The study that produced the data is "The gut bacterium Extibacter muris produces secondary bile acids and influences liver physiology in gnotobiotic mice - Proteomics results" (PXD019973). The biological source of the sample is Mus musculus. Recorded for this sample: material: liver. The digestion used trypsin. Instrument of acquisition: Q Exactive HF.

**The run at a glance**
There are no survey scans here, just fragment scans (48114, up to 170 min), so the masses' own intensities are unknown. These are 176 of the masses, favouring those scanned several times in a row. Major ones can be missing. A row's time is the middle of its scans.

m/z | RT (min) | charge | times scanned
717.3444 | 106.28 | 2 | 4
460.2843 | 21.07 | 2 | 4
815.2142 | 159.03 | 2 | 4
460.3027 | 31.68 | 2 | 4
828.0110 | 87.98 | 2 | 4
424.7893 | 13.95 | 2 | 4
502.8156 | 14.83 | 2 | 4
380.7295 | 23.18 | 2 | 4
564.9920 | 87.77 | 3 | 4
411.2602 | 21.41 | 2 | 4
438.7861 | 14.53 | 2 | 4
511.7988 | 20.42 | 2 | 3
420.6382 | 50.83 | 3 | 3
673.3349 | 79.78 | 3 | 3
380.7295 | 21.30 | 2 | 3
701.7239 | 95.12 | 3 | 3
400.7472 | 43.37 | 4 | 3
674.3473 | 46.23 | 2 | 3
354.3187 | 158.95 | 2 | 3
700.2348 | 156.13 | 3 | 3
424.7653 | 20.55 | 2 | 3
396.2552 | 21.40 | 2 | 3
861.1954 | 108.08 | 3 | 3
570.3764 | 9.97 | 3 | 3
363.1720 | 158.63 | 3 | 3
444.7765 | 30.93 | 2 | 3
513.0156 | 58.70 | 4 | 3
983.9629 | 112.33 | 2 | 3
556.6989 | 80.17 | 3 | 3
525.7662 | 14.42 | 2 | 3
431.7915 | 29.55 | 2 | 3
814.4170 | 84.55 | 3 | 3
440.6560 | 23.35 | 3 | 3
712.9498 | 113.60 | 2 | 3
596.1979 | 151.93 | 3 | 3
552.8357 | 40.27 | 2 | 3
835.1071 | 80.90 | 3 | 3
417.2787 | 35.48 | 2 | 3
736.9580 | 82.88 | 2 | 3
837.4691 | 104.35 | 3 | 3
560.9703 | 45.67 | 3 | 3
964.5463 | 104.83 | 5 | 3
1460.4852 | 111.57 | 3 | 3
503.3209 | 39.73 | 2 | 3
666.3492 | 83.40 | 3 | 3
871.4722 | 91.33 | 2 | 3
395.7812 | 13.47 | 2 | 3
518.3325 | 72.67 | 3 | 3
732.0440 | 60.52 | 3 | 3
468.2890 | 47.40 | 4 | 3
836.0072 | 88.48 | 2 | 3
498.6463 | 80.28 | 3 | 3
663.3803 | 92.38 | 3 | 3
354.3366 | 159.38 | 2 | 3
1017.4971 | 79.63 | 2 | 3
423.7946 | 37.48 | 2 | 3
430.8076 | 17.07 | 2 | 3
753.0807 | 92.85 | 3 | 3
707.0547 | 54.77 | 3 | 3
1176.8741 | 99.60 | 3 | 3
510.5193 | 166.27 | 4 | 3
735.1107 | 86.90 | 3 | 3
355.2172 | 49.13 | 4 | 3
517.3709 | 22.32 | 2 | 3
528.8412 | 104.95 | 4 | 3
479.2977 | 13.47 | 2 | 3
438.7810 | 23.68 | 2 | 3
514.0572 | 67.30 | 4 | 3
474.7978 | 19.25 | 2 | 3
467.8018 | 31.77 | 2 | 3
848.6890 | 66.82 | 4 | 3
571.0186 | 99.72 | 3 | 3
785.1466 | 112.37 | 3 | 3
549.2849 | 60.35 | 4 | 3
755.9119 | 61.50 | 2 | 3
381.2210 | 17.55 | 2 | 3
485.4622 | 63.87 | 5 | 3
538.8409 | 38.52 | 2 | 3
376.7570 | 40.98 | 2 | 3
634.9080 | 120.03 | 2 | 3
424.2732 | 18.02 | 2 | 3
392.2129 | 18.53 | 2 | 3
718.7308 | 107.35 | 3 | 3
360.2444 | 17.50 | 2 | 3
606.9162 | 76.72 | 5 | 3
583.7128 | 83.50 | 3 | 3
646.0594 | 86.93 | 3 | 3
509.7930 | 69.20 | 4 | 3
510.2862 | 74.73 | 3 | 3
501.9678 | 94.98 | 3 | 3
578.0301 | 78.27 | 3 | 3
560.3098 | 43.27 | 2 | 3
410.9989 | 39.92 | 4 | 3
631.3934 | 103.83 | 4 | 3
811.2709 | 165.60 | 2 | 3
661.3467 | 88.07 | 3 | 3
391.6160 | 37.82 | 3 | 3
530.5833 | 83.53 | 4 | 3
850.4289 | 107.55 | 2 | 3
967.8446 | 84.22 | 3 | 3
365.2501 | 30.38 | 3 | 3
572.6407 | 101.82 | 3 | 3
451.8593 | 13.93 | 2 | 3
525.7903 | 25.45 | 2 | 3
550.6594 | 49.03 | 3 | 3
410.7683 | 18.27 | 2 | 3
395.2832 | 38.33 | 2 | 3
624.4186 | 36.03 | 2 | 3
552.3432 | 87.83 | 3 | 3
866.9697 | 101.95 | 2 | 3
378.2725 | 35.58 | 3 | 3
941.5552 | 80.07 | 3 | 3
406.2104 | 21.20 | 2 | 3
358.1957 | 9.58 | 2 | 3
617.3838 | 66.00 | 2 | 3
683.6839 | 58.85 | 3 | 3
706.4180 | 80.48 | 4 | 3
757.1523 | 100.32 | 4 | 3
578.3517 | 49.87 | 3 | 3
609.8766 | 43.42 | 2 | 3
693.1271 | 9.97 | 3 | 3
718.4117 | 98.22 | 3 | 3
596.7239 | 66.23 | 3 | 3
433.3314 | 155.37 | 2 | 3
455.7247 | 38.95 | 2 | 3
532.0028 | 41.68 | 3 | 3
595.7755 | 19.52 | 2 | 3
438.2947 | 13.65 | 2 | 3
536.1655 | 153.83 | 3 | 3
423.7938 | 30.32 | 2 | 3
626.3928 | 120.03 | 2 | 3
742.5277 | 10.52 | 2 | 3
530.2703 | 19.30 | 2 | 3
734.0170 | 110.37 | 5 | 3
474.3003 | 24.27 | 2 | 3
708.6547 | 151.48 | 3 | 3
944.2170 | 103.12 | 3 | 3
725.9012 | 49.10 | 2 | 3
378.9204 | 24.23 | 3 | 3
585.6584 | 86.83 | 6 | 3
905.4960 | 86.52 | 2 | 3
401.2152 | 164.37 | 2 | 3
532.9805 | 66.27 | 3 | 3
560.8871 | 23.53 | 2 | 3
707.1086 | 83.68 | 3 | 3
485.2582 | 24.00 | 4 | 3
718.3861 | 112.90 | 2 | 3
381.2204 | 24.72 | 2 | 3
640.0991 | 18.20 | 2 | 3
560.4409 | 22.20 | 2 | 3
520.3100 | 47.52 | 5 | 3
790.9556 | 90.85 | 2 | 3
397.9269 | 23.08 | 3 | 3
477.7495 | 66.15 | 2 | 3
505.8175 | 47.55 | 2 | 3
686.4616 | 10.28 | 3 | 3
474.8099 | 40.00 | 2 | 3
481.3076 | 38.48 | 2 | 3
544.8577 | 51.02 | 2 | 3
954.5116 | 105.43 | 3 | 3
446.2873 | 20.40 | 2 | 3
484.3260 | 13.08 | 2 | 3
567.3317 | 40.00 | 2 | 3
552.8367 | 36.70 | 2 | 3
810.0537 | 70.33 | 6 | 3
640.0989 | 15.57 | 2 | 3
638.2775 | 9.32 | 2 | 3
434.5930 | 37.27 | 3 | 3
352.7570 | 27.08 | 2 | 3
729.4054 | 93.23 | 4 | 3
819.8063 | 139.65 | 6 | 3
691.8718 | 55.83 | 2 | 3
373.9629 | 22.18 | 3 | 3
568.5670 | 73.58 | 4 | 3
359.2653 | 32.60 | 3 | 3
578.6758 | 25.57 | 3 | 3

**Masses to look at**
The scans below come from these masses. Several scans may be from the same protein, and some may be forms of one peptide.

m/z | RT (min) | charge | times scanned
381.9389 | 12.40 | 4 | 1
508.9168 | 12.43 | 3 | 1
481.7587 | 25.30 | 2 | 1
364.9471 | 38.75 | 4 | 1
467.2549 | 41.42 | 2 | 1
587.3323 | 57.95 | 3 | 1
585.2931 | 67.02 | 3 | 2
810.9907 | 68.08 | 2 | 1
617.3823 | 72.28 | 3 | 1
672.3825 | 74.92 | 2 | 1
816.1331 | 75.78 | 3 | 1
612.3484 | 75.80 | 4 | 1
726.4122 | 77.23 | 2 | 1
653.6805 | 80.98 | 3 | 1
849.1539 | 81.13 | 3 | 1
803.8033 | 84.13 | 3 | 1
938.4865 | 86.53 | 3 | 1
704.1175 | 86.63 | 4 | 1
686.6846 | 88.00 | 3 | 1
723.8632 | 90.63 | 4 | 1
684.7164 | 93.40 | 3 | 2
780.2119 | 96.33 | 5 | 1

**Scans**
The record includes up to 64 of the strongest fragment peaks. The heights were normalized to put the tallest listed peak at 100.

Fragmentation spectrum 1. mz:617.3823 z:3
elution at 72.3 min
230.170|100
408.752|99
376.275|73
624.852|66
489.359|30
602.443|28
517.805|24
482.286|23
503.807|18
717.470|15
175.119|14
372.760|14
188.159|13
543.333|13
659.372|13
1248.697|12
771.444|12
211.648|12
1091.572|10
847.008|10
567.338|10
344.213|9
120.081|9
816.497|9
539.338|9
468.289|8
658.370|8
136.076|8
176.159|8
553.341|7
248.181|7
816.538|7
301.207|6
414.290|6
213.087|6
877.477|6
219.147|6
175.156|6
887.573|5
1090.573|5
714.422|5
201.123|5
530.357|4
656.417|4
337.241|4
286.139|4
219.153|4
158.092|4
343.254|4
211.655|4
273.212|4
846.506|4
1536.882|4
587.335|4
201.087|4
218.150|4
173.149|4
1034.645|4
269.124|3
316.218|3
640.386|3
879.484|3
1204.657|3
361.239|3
Suggested sequence: [+229.1629]-NK[+229.1629]DFAVDIIK[+229.1629], probability 0.99
From: Inorganic pyrophosphatase (Ppa1, Q9D819)
Fragment matches:
230.170  cleaved tag
408.752  b3^2+
376.275  y1
624.852  b7^2+
489.359  y2
602.443  y3
517.805  b5^2+
482.286  b4^2+
717.470  y4
1248.697  b7
567.338  b6^2+
344.213  b1
120.081  imm(F)
816.497  b3
816.538  y5
887.573  y6
286.139  AVD internal
1034.645  y7
316.218  a1

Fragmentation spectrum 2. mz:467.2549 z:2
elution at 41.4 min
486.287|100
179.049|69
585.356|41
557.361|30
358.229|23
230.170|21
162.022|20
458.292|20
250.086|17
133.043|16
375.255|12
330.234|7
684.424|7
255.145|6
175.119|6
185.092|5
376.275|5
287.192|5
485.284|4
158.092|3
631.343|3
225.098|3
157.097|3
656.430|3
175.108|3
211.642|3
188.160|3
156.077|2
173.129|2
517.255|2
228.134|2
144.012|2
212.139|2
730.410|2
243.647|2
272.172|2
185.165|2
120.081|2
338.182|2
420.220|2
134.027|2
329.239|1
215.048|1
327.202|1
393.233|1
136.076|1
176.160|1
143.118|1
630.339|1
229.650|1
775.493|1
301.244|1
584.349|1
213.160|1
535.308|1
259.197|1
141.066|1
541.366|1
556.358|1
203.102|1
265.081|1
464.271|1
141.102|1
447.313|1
Suggested sequence: [+229.1629]-GAQVVAC[+57.0215], probability 0.98
From: Peroxiredoxin-5, mitochondrial (Prdx5, P99029)
Fragment matches:
486.287  b3
179.049  y1
585.356  b4
557.361  a4
358.229  b2
230.170  cleaved tag
458.292  a3
250.086  y2
133.043  imm(C(cam))
330.234  a2
684.424  b5
287.192  b1
656.430  a5
228.134  QV internal
327.202  QVV internal
259.197  a1

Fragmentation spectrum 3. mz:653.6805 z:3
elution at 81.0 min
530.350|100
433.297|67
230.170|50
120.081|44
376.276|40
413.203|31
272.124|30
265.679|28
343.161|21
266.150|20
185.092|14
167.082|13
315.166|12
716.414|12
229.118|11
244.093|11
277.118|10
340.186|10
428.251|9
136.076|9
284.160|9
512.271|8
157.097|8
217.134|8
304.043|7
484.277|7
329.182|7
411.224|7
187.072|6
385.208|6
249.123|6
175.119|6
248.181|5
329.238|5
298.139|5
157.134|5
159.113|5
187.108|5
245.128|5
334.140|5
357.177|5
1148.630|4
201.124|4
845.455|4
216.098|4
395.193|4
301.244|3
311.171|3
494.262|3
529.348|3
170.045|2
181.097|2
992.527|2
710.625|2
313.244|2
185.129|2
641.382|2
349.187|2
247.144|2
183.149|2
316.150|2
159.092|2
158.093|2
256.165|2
Suggested sequence: VGDAIPSVEVFEGEPGK[+229.1629], probability 0.99
From: Peroxiredoxin-5, mitochondrial (Prdx5, P99029)
Fragment matches:
530.350  y3
433.297  y2
230.170  cleaved tag
120.081  imm(F)
376.276  y1
413.203  PSVE internal
272.124  b3
265.679  y3^2+
343.161  b4
266.150  PSV-H2O internal
185.092  PS internal
167.082  PS-H2O internal
315.166  a4
716.414  y5
229.118  VE internal
244.093  GDA internal
277.118  FE internal
284.160  PSV internal
512.271  PSVEV internal
157.097  b2
187.072  DA internal
249.123  FE-CO internal
298.139  SVE-H2O internal
157.134  AI-CO internal
159.113  SV-CO internal
187.108  SV internal
334.140  FEG internal
357.177  GDAI internal
201.124  VE-CO internal
845.455  y6
992.527  y7
185.129  AI internal
641.382  y4-H2O
247.144  VF internal
316.150  SVE internal

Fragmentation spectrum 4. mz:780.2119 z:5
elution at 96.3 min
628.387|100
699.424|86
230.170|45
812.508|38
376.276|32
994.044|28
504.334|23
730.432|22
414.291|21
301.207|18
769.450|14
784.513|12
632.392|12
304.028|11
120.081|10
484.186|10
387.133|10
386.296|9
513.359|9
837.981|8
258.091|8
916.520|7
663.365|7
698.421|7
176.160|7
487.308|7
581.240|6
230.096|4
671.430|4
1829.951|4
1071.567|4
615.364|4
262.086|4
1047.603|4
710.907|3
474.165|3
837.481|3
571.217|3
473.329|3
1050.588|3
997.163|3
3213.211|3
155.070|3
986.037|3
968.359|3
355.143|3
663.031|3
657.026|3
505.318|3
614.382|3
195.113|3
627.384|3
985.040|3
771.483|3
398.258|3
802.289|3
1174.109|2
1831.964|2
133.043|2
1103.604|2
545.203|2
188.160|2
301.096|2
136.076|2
Suggested sequence: [+229.1629]-AIVDALPPPC[+57.0215]ESAC[+57.0215]SLPTDVDK[+229.1629]WFHQQK[+229.1629], probability 0.99
From: Inorganic pyrophosphatase (Ppa1, Q9D819)
Fragment matches:
628.387  b4
699.424  b5
230.170  cleaved tag
812.508  b6
376.276  y1
994.044  y12^2+
504.334  y2
730.432  y7^2+
414.291  b2
301.207  b1
769.450  y4
784.513  a6
632.392  y3
120.081  imm(F)
484.186  PPC[+57.0215]E internal
387.133  PC[+57.0215]E internal
386.296  a2
513.359  b3
258.091  PC[+57.0215] internal
916.520  y5
487.308  y2-NH3
581.240  PPPC[+57.0215]E internal
230.096  PC[+57.0215]-CO internal
671.430  a5
615.364  y3-NH3
474.165  PC[+57.0215]ES internal
837.481  y9^2+
571.217  PPC[+57.0215]ES internal
1050.588  y13^2+
355.143  PPC[+57.0215] internal
663.031  y12^3+
614.382  y3-H2O
195.113  PP internal
985.040  y12-H2O^2+
1174.109  y15^2+
133.043  imm(C(cam))
545.203  PC[+57.0215]ESA internal

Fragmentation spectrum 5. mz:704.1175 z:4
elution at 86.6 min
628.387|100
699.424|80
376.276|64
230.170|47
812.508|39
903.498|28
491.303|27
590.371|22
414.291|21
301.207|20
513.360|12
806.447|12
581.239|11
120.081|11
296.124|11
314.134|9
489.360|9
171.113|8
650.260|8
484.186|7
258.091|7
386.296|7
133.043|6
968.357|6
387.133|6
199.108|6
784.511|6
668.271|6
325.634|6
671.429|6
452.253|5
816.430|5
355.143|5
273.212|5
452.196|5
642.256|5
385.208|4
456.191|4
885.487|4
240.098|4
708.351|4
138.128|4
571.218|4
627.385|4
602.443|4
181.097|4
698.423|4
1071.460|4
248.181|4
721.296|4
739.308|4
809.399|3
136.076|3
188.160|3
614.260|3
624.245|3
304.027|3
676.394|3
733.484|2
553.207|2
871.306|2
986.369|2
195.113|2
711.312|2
Against scan 4, the neutral mass is about 1083.58 Da lighter. Shared peaks include scan 4's b1, b2, b3, b4, b5, b6 and y1. Shifted by that mass, divided by the ion's charge: that scan's y12^2+ to 452.253 (y6^2+ here).
Suggested sequence: [+229.1629]-AIVDALPPPC[+57.0215]ESAC[+57.0215]SLPTDVDK[+229.1629], probability 0.99
From: Inorganic pyrophosphatase (Ppa1, Q9D819)
Fragment matches:
628.387  b4
699.424  b5
376.276  y1
230.170  cleaved tag
812.508  b6
903.498  y6
491.303  y2
590.371  y3
414.291  b2
301.207  b1
513.360  b3
806.447  y5
581.239  PPPC[+57.0215]E internal
296.124  PTD-H2O internal
314.134  PTD internal
171.113  PT-CO internal
484.186  PPC[+57.0215]E internal
258.091  PC[+57.0215] internal
386.296  a2
133.043  imm(C(cam))
387.133  PC[+57.0215]E internal
199.108  PT internal
784.511  a6
668.271  PPPC[+57.0215]ES internal
671.429  a5
452.253  y6^2+
355.143  PPC[+57.0215] internal
273.212  a1
452.196  PPPC[+57.0215] internal
642.256  PPC[+57.0215]ESA internal
885.487  y6-H2O
571.218  PPC[+57.0215]ES internal
181.097  PT-H2O internal
195.113  PP internal

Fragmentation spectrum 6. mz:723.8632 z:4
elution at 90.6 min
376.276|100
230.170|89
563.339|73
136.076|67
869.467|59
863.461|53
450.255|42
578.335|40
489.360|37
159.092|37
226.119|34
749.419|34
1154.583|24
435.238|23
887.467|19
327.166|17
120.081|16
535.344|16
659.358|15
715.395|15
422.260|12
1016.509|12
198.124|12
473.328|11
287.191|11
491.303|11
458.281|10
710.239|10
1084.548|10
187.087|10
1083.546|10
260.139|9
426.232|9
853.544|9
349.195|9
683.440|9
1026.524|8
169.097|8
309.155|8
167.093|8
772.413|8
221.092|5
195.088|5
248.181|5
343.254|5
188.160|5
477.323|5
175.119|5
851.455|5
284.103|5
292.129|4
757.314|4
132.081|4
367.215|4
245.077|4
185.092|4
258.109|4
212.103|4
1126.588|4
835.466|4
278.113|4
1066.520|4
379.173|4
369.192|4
Suggested sequence: [+229.1629]-GYIWNYGAIPQTWEDPGHSDK[+229.1629], probability 0.99
From: Inorganic pyrophosphatase (Ppa1, Q9D819)
Fragment matches:
376.276  y1
230.170  cleaved tag
563.339  b3
136.076  imm(Y)
869.467  y6
863.461  b5
450.255  b2
578.335  y3
159.092  imm(W)
226.119  PQ internal
749.419  b4
1154.583  b8
435.238  y6^2+
327.166  PQT internal
535.344  a3
715.395  y4
422.260  a2
198.124  PQ-CO internal
287.191  b1
491.303  y2
1084.548  b7 13C
1083.546  b7
426.232  y6-H2O^2+
349.195  y4-H2O^2+
1026.524  b6
309.155  PQT-H2O internal
167.093  GH-CO internal
772.413  y5
221.092  YG internal
195.088  GH internal
851.455  y6-H2O
292.129  YGA internal
757.314  PQTWED internal
245.077  ED internal
1126.588  a8
835.466  a5
278.113  NY internal
1066.520  b7-NH3
379.173  PGHS internal
Apparently also in the isolation window: [+229.1629]-IDSNLDELSVGLGHLK[+229.1629] (3+), giving b2 458.281, y2 489.360, b4 659.358, y4 683.440, y6 853.544, b6 887.467, b7 1016.509

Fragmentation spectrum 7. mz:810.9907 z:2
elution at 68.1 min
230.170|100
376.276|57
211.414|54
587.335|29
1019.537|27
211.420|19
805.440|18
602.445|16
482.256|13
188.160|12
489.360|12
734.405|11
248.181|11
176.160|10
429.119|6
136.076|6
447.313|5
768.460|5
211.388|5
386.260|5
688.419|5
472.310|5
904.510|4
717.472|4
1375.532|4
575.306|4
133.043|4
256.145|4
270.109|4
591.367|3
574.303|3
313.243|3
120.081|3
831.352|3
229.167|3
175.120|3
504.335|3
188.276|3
Compared with scan 1, the neutral mass is about 229.16 Da lighter. Recurring here: that scan's y1, y2, y3 and y4. Shifted by that mass: that scan's b3 to 587.335, b7 to 1019.537.
Suggested sequence: NK[+229.1629]DFAVDIIK[+229.1629], probability 0.99
From: Inorganic pyrophosphatase (Ppa1, Q9D819)
Fragment matches:
230.170  cleaved tag
376.276  y1
587.335  b3
1019.537  b7
805.440  b5
602.445  y3
489.360  y2
734.405  b4
472.310  b2
904.510  b6
717.472  y4
120.081  imm(F)

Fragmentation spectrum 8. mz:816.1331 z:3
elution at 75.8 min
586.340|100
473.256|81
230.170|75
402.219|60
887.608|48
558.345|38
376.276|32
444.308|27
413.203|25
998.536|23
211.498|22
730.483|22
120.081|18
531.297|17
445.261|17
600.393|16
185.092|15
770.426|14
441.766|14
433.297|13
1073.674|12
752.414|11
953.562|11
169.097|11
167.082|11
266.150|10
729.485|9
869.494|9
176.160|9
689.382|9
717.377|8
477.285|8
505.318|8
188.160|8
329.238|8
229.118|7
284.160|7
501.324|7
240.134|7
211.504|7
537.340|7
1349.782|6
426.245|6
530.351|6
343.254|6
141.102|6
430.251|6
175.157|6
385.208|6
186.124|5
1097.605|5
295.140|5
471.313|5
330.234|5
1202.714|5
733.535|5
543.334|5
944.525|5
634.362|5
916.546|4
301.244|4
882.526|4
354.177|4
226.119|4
Suggested sequence: [+229.1629]-GDAIPSVEVFEGEPGK[+229.1629]K[+229.1629], probability 0.99
From: Peroxiredoxin-5, mitochondrial (Prdx5, P99029)
Fragment matches:
586.340  b4
473.256  b3
230.170  cleaved tag
402.219  b2
887.608  y4
558.345  a4
376.276  y1
444.308  y4^2+
413.203  PSVE internal
998.536  b8
120.081  imm(F)
445.261  a3
185.092  PS internal
770.426  b6
1073.674  y6
752.414  b6-H2O
167.082  PS-H2O internal
266.150  PSV-H2O internal
869.494  b7
229.118  VE internal
284.160  PSV internal
537.340  y6^2+
1349.782  y8
1097.605  b9
1202.714  y7
733.535  y2

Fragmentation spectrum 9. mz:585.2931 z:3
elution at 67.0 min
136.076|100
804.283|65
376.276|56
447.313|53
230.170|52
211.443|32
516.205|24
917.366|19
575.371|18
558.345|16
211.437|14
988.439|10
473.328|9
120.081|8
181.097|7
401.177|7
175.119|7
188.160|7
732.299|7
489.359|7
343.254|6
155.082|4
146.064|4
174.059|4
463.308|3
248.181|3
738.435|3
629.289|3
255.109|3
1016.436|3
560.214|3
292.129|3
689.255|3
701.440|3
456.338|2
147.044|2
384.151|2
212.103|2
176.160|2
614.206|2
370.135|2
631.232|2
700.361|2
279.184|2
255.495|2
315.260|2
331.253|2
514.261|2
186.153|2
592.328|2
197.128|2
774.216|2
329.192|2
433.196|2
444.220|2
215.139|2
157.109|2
Suggested sequence: [+42.0106]-MDDREDLVYQAK[+229.1629], probability 0.99
From: 14-3-3 protein epsilon (Ywhae, P62259)
Fragment matches:
136.076  imm(Y)
804.283  b6
376.276  y1
447.313  y2
230.170  cleaved tag
516.205  DDRE internal
917.366  b7
575.371  y3
558.345  y3-NH3
988.439  a8
401.177  DRE internal
146.064  a1
174.059  b1
738.435  y4
1016.436  b8
560.214  b4
292.129  YQ internal
689.255  b5
514.261  REDL internal

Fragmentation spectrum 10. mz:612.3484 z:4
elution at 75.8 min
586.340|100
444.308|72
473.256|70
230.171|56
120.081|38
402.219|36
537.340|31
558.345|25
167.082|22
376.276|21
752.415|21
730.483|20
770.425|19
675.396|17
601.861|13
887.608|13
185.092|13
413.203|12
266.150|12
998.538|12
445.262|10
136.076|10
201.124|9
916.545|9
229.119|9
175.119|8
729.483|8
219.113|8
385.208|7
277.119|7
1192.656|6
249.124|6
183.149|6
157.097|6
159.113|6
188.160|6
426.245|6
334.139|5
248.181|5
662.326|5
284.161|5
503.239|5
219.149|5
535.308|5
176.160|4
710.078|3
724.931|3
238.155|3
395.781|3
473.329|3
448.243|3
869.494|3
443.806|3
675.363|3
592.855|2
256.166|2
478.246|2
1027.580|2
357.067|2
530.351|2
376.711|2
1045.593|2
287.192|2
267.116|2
Same neutral mass as scan 8, at another charge and at about the same time. Recurring here: scan 8's b4, b6, b7, b8, y1, y4, y4^2+ and y6^2+.
Suggested sequence: [+229.1629]-GDAIPSVEVFEGEPGK[+229.1629]K[+229.1629], probability 0.99
From: Peroxiredoxin-5, mitochondrial (Prdx5, P99029)
Fragment matches:
586.340  b4
444.308  y4^2+
473.256  b3
230.171  cleaved tag
120.081  imm(F)
402.219  b2
537.340  y6^2+
558.345  a4
167.082  PS-H2O internal
376.276  y1
752.415  b6-H2O
770.425  b6
675.396  y8^2+
601.861  y7^2+
887.608  y4
185.092  PS internal
413.203  PSVE internal
266.150  PSV-H2O internal
998.538  b8
445.262  a3
201.124  VE-CO internal
229.119  VE internal
277.119  FE internal
249.124  FE-CO internal
157.097  PS-CO internal
334.139  FEG internal
284.161  PSV internal
724.931  y9^2+
395.781  y3^2+
869.494  b7
592.855  y7-H2O^2+
287.192  b1

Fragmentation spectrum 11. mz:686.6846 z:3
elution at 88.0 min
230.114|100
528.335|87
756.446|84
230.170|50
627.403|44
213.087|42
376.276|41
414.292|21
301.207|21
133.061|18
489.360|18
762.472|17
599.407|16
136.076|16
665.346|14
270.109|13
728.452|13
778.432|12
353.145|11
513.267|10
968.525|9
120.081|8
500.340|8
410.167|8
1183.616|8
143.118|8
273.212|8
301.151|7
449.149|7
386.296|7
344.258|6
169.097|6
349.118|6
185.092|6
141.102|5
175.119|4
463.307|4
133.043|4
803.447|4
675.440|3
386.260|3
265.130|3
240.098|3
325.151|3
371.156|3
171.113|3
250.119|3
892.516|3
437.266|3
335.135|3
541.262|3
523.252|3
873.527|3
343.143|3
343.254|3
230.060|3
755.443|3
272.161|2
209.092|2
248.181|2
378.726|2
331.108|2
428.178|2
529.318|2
Suggested sequence: [+229.1629]-ALNVEPDGTGLTC[+57.0215]SLAPN, probability 0.99
From: Peroxiredoxin-5, mitochondrial (Prdx5, P99029)
Fragment matches:
230.114  y2
528.335  b3
756.446  b5
230.170  cleaved tag
627.403  b4
213.087  y2-NH3
414.292  b2
301.207  b1
133.061  y1
599.407  a4
270.109  PDG internal
728.452  a5
968.525  b7
500.340  a3
1183.616  b10
143.118  GL-CO internal
273.212  a1
301.151  y3
386.296  a2
169.097  AP internal
349.118  TC[+57.0215]S internal
141.102  AP-CO internal
133.043  imm(C(cam))
371.156  PDGT internal
171.113  GL internal
541.262  PDGTGL internal
272.161  TGL internal
331.108  TC[+57.0215]S-H2O internal
428.178  PDGTG internal

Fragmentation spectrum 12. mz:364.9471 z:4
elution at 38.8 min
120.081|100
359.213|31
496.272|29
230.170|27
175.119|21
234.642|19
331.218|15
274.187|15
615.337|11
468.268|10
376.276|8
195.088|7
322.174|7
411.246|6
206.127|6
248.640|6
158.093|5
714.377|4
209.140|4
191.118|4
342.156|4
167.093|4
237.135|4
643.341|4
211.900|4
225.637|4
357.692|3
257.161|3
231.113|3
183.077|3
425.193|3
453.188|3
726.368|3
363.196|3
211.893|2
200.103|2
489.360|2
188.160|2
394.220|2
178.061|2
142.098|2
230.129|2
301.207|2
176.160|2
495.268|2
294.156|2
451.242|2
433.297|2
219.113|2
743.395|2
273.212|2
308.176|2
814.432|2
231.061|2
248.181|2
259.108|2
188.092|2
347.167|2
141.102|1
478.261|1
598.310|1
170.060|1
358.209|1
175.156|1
Suggested sequence: [+229.1629]-EHFAQFGHVR, probability 0.99
From: SRA stem-loop-interacting RNA-binding protein, mitochondrial (Slirp, Q9D8T7)
Fragment matches:
120.081  imm(F)
359.213  b1
496.272  b2
230.170  cleaved tag
175.119  y1
331.218  a1
274.187  y2
615.337  y5
468.268  y4
195.088  GH internal
322.174  b3^2+
411.246  y3
206.127  y3^2+
248.640  b2^2+
158.093  y1-NH3
714.377  b4
209.140  HV-CO internal
191.118  FA-CO internal
342.156  FGH internal
167.093  GH-CO internal
237.135  HV internal
643.341  b3
357.692  b4^2+
257.161  y2-NH3
726.368  y6-NH3
200.103  AQ internal
394.220  y3-NH3
294.156  GHV internal
451.242  y4-NH3
219.113  FA internal
743.395  y6
308.176  y5^2+
814.432  y7
478.261  b2-H2O
598.310  y5-NH3

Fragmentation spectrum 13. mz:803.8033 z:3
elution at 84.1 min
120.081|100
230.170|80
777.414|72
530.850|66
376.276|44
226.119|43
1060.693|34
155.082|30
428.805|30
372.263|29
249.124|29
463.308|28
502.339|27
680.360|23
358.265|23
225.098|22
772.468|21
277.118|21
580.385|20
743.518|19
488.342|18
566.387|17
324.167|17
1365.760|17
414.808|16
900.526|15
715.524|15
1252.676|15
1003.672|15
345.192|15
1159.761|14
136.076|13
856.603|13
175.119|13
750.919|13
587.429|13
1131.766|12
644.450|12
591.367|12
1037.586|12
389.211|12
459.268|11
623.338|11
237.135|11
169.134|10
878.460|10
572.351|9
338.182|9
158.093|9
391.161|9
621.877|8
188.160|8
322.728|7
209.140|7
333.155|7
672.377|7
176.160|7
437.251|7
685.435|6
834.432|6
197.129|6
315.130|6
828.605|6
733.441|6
Suggested sequence: [+229.1629]-K[+229.1629]GVLFGVPGAFTPGC[+57.0215]SK[+229.1629], probability 0.99
From: Peroxiredoxin-5, mitochondrial (Prdx5, P99029)
Fragment matches:
120.081  imm(F)
230.170  cleaved tag
777.414  y5
530.850  b6^2+
376.276  y1
226.119  PGA internal
1060.693  b6
155.082  PG internal
428.805  b4^2+
372.263  b3^2+
249.124  FT internal
463.308  y2
502.339  b5^2+
680.360  y4
358.265  y1-H2O
580.385  b7^2+
743.518  b3
715.524  a3
1003.672  b5
1159.761  b7
856.603  b4
587.429  b1
1131.766  a7
644.450  b2
389.211  y5^2+
623.338  y3
169.134  VP-CO internal
878.460  y6
322.728  b2^2+
197.129  VP internal
828.605  a4

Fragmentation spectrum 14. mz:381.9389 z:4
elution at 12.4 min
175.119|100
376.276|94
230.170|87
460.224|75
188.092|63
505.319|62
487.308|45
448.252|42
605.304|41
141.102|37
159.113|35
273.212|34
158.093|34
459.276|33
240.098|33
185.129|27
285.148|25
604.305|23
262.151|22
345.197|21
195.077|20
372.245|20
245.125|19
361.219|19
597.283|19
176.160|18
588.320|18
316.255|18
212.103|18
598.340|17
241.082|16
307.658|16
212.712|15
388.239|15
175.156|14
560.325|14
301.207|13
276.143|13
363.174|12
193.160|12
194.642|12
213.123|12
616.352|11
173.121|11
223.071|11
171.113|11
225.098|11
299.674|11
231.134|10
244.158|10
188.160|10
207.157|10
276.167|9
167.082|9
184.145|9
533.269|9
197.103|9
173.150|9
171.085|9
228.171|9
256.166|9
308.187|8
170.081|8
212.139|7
Suggested sequence: [+229.1629]-DDHQQSHSVSR, probability 0.99
From: Protein transport protein Sec16B (Sec16b, Q91XT4)
Fragment matches:
175.119  y1
230.170  cleaved tag
460.224  b2
448.252  y4
158.093  y1-NH3
262.151  y2
345.197  b1
245.125  y2-NH3
361.219  y3
597.283  b3
363.174  b4^2+
533.269  y9^2+

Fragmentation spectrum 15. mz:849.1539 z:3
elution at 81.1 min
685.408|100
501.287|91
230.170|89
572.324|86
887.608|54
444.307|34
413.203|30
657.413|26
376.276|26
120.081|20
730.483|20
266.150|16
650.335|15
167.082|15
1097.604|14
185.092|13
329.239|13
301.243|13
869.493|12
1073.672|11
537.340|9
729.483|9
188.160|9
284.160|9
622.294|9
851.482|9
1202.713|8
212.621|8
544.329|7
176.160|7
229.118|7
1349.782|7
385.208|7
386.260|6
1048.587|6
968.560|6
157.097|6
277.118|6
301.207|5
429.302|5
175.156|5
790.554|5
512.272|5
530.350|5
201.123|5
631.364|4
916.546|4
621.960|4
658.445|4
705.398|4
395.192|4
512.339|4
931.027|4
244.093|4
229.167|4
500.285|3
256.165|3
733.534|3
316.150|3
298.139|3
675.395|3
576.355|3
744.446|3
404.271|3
Compared with scan 8, this peptide measures about 99.06 Da heavier. Recurring here: that scan's y1, y2, y4, y4^2+, y6, y6^2+, y7 and y8. Shifted by that mass: that scan's b2 to 501.287 (b3 here), b3 to 572.324 (b4 here), b4 to 685.408 (b5 here), b6 to 869.493 (b7 here), b7 to 968.560 (b8 here).
Suggested sequence: [+229.1629]-VGDAIPSVEVFEGEPGK[+229.1629]K[+229.1629], probability 0.99
From: Peroxiredoxin-5, mitochondrial (Prdx5, P99029)
Fragment matches:
685.408  b5
501.287  b3
230.170  cleaved tag
572.324  b4
887.608  y4
444.307  y4^2+
413.203  PSVE internal
657.413  a5
376.276  y1
120.081  imm(F)
266.150  PSV-H2O internal
167.082  PS-H2O internal
1097.604  b9
185.092  PS internal
329.239  b1
301.243  a1
869.493  b7
1073.672  y6
537.340  y6^2+
284.160  PSV internal
851.482  b7-H2O
1202.713  y7
544.329  a4
229.118  VE internal
1349.782  y8
386.260  b2
968.560  b8
157.097  PS-CO internal
277.118  FE internal
790.554  y3
512.272  PSVEV internal
201.123  VE-CO internal
512.339  PGK[+229.1629] internal
931.027  y13^2+
244.093  GDA internal
733.534  y2
316.150  SVE internal
298.139  SVE-H2O internal
675.395  y8^2+

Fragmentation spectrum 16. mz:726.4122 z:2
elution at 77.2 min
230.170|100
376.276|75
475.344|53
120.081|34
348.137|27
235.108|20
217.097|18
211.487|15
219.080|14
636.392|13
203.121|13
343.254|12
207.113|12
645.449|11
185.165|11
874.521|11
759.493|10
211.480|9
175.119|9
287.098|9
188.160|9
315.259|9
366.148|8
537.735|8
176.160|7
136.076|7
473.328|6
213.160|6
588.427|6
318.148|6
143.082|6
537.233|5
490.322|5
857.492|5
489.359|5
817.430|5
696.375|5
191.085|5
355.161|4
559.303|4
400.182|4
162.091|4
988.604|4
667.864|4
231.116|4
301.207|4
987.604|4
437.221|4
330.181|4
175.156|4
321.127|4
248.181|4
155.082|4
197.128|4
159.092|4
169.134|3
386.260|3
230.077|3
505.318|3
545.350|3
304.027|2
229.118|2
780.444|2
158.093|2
Suggested sequence: FSMVIDNGIVK[+229.1629], probability 0.99
From: Peroxiredoxin-5, mitochondrial (Prdx5, P99029)
Fragment matches:
230.170  cleaved tag
376.276  y1
475.344  y2
120.081  imm(F)
348.137  b3-H2O
235.108  b2
217.097  b2-H2O
219.080  SM internal
203.121  MV-CO internal
207.113  a2
645.449  y4
185.165  VI-CO internal
874.521  y6
759.493  y5
287.098  DNG internal
366.148  b3
213.160  VI internal
588.427  y3
318.148  SMV internal
857.492  y6-NH3
191.085  SM-CO internal
400.182  IDNG internal
988.604  y7 13C
231.116  MV internal
987.604  y7
230.077  DN internal
229.118  ID internal

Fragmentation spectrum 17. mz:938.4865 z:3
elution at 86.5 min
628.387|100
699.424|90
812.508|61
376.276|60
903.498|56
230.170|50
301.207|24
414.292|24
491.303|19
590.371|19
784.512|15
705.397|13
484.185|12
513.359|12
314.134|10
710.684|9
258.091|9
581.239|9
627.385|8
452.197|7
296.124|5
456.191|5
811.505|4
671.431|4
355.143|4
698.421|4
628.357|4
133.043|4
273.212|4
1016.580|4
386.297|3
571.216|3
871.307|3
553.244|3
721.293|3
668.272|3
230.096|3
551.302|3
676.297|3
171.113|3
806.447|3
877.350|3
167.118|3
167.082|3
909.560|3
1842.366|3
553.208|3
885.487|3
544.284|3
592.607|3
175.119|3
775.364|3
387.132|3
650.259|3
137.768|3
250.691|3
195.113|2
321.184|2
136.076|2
The same neutral mass as scan 5, in a different charge state and at about the same time. Shared peaks include scan 5's b4, b5, b6, y1, y2, y3, y5 and y6.
Suggested sequence: [+229.1629]-AIVDALPPPC[+57.0215]ESAC[+57.0215]SLPTDVDK[+229.1629], probability 0.99
From: Inorganic pyrophosphatase (Ppa1, Q9D819)
Fragment matches:
628.387  b4
699.424  b5
812.508  b6
376.276  y1
903.498  y6
230.170  cleaved tag
301.207  b1
414.292  b2
491.303  y2
590.371  y3
784.512  a6
705.397  y4
484.185  PPC[+57.0215]E internal
513.359  b3
314.134  PTD internal
258.091  PC[+57.0215] internal
581.239  PPPC[+57.0215]E internal
452.197  PPPC[+57.0215] internal
296.124  PTD-H2O internal
671.431  a5
355.143  PPC[+57.0215] internal
133.043  imm(C(cam))
273.212  a1
1016.580  y7
386.297  a2
571.216  PPC[+57.0215]ES internal
668.272  PPPC[+57.0215]ES internal
230.096  PC[+57.0215]-CO internal
806.447  y5
167.118  PP-CO internal
909.560  b7
885.487  y6-H2O
387.132  PC[+57.0215]E internal
195.113  PP internal

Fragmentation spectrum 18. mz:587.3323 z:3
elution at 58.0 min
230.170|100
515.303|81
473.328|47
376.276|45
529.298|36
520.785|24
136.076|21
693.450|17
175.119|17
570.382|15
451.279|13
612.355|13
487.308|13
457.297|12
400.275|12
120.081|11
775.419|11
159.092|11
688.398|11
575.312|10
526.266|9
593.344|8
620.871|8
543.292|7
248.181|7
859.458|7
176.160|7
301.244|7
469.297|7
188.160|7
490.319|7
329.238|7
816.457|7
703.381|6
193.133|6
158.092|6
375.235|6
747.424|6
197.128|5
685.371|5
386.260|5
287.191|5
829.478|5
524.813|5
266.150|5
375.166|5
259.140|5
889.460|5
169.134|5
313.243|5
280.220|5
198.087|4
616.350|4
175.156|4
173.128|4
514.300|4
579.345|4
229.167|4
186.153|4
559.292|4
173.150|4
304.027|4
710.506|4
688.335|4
Suggested sequence: EK[+229.1629]ESLQQLAEVTR, probability 0.99
From: Glucosidase 2 subunit beta (Prkcsh, O08795)
Fragment matches:
230.170  cleaved tag
529.298  y9^2+
520.785  y9-NH3^2+
175.119  y1
487.308  b2
688.398  y6
575.312  y5
469.297  b2-H2O
703.381  b4
158.092  y1-NH3
375.235  y3
685.371  b4-H2O
259.140  y2-NH3
616.350  b3

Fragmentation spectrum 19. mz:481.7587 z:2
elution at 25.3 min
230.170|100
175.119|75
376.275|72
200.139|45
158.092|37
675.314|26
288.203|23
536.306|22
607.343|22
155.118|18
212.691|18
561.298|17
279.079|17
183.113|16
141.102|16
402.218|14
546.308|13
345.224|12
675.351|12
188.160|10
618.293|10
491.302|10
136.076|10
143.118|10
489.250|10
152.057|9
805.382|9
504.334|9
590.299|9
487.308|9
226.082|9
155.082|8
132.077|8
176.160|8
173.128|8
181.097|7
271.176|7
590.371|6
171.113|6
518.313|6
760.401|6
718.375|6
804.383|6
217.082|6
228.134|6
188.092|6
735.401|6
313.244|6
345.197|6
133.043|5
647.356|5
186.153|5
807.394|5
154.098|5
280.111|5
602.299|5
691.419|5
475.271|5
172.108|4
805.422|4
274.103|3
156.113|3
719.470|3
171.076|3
Suggested sequence: [+229.1629]-GDSEGLR, probability 0.99
From: 60 kDa lysophospholipase (Aspg, A0JNU3)
Fragment matches:
230.170  cleaved tag
175.119  y1
158.092  y1-NH3
675.314  b5
288.203  y2
561.298  y5
402.218  b2
345.224  y3
618.293  b4
489.250  b3
590.299  a4
271.176  y2-NH3
274.103  SEG internal

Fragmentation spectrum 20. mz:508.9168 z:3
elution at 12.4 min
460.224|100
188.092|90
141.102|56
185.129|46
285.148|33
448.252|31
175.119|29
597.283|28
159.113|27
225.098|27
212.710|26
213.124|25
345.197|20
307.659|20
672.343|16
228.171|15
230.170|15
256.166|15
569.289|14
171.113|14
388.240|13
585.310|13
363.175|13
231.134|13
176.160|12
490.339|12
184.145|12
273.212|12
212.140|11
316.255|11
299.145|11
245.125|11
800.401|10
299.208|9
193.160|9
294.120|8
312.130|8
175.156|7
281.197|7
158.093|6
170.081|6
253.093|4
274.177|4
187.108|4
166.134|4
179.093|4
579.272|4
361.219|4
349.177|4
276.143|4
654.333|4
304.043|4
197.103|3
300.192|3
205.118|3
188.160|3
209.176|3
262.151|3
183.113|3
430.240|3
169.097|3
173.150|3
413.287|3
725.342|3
The same neutral mass as scan 14, at another charge and at about the same time. Recurring here: scan 14's b1, b2, b3, b4^2+, y1, y2, y3 and y4.
Suggested sequence: [+229.1629]-DDHQQSHSVSR, probability 0.99
From: Protein transport protein Sec16B (Sec16b, Q91XT4)
Fragment matches:
460.224  b2
448.252  y4
175.119  y1
597.283  b3
345.197  b1
672.343  y6
230.170  cleaved tag
569.289  a3
585.310  y5
363.175  b4^2+
299.145  b3^2+
245.125  y2-NH3
800.401  y7
294.120  SHS-H2O internal
312.130  SHS internal
158.093  y1-NH3
579.272  b3-H2O
361.219  y3
654.333  y6-H2O
262.151  y2
430.240  y4-H2O
725.342  b4

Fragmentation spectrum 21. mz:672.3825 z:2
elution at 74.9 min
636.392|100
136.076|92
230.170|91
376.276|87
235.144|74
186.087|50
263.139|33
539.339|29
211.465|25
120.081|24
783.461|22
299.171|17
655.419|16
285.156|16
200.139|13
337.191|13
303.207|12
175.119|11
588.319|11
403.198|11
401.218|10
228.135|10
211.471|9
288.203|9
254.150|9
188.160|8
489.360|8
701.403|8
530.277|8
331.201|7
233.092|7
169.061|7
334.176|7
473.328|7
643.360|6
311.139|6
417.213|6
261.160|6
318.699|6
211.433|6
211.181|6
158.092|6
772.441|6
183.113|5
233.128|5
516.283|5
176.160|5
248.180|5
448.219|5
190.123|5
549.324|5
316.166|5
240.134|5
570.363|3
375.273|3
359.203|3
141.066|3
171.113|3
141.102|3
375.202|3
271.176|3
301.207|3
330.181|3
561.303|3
Suggested sequence: YVANLFPYK[+229.1629], probability 0.99
From: Inorganic pyrophosphatase (Ppa1, Q9D819)
Fragment matches:
636.392  y3
136.076  imm(Y)
230.170  cleaved tag
376.276  y1
235.144  a2
186.087  AN internal
263.139  b2
539.339  y2
120.081  imm(F)
783.461  y4
299.171  ANL internal
285.156  VAN internal
200.139  NL-CO internal
228.135  NL internal
334.176  b3
261.160  LF internal
158.092  AN-CO internal
448.219  b4
316.166  b3-H2O
171.113  VA internal
375.202  NLF internal
561.303  b5

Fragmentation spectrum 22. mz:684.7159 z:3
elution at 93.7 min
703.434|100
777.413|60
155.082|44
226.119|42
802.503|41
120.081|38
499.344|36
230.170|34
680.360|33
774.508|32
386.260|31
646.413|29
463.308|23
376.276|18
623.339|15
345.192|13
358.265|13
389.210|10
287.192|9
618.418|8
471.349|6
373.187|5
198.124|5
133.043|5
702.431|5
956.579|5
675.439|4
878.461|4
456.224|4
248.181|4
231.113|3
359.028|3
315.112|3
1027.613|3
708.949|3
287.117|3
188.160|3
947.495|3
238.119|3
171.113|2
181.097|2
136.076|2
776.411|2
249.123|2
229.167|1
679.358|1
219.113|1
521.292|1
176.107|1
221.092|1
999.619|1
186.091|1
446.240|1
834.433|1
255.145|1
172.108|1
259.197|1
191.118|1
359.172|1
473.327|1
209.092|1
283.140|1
Against scan 13, the neutral mass is about 357.26 Da lighter. The peaks in common include that scan's y1, y2, y3, y4, y5, y5^2+ and y6. Shifted by that mass: that scan's b2 to 287.192 (b1 here), b3 to 386.260 (b2 here), b4 to 499.344 (b3 here), b5 to 646.413 (b4 here), b6 to 703.434 (b5 here).
Suggested sequence: [+229.1629]-GVLFGVPGAFTPGC[+57.0215]SK[+229.1629], probability 0.99
From: Peroxiredoxin-5, mitochondrial (Prdx5, P99029)
Fragment matches:
703.434  b5
777.413  y5
155.082  PG internal
226.119  PGA internal
802.503  b6
120.081  imm(F)
499.344  b3
230.170  cleaved tag
680.360  y4
774.508  a6
386.260  b2
646.413  b4
463.308  y2
376.276  y1
623.339  y3
358.265  a2
389.210  y5^2+
287.192  b1
618.418  a4
471.349  a3
373.187  PGAF internal
133.043  imm(C(cam))
956.579  b8
675.439  a5
878.461  y6
231.113  FT-H2O internal
315.112  PGC[+57.0215] internal
1027.613  b9
249.123  FT internal
219.113  AF internal
999.619  a9
259.197  a1
191.118  AF-CO internal

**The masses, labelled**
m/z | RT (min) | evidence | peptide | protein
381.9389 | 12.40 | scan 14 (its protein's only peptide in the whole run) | [+229.1629]-DDHQQSHSVSR | Sec16b (rests on one peptide)
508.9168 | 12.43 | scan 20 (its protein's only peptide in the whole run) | [+229.1629]-DDHQQSHSVSR | Sec16b (rests on one peptide)
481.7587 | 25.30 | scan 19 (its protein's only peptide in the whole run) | [+229.1629]-GDSEGLR | Aspg (rests on one peptide)
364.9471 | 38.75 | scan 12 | [+229.1629]-EHFAQFGHVR | Slirp
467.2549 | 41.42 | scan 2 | [+229.1629]-GAQVVAC[+57.0215] | Prdx5
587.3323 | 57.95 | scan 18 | EK[+229.1629]ESLQQLAEVTR | Prkcsh
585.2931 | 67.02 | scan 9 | [+42.0106]-MDDREDLVYQAK[+229.1629] | Ywhae
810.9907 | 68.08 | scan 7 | NK[+229.1629]DFAVDIIK[+229.1629] | Ppa1
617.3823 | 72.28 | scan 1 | [+229.1629]-NK[+229.1629]DFAVDIIK[+229.1629] | Ppa1
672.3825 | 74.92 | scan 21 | YVANLFPYK[+229.1629] | Ppa1
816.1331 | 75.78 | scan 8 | [+229.1629]-GDAIPSVEVFEGEPGK[+229.1629]K[+229.1629] | Prdx5
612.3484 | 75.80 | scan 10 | [+229.1629]-GDAIPSVEVFEGEPGK[+229.1629]K[+229.1629] | Prdx5
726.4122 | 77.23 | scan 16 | FSMVIDNGIVK[+229.1629] | Prdx5
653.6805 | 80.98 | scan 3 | VGDAIPSVEVFEGEPGK[+229.1629] | Prdx5
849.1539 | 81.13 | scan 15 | [+229.1629]-VGDAIPSVEVFEGEPGK[+229.1629]K[+229.1629] | Prdx5
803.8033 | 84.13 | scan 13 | [+229.1629]-K[+229.1629]GVLFGVPGAFTPGC[+57.0215]SK[+229.1629] | Prdx5
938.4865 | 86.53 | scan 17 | [+229.1629]-AIVDALPPPC[+57.0215]ESAC[+57.0215]SLPTDVDK[+229.1629] | Ppa1
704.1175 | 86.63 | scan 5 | [+229.1629]-AIVDALPPPC[+57.0215]ESAC[+57.0215]SLPTDVDK[+229.1629] | Ppa1
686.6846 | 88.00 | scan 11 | [+229.1629]-ALNVEPDGTGLTC[+57.0215]SLAPN | Prdx5
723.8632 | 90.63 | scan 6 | [+229.1629]-GYIWNYGAIPQTWEDPGHSDK[+229.1629] | Ppa1
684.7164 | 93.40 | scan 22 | [+229.1629]-GVLFGVPGAFTPGC[+57.0215]SK[+229.1629] | Prdx5
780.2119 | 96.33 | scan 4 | [+229.1629]-AIVDALPPPC[+57.0215]ESAC[+57.0215]SLPTDVDK[+229.1629]WFHQQK[+229.1629] | Ppa1

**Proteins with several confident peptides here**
- Scans 1, 4, 5, 6, 7, 17 and 21: 5 peptides of Inorganic pyrophosphatase (Ppa1, Q9D819). These scans cover residues 80-109, 212-221 and 261-288 of its 289 residues.
- Scans 2, 3, 8, 10, 11, 13, 15, 16 and 22: 8 peptides of Peroxiredoxin-5, mitochondrial (Prdx5, P99029). These scans cover residues 54-71, 82-98, 115-121 and 177-205 of its 210 residues.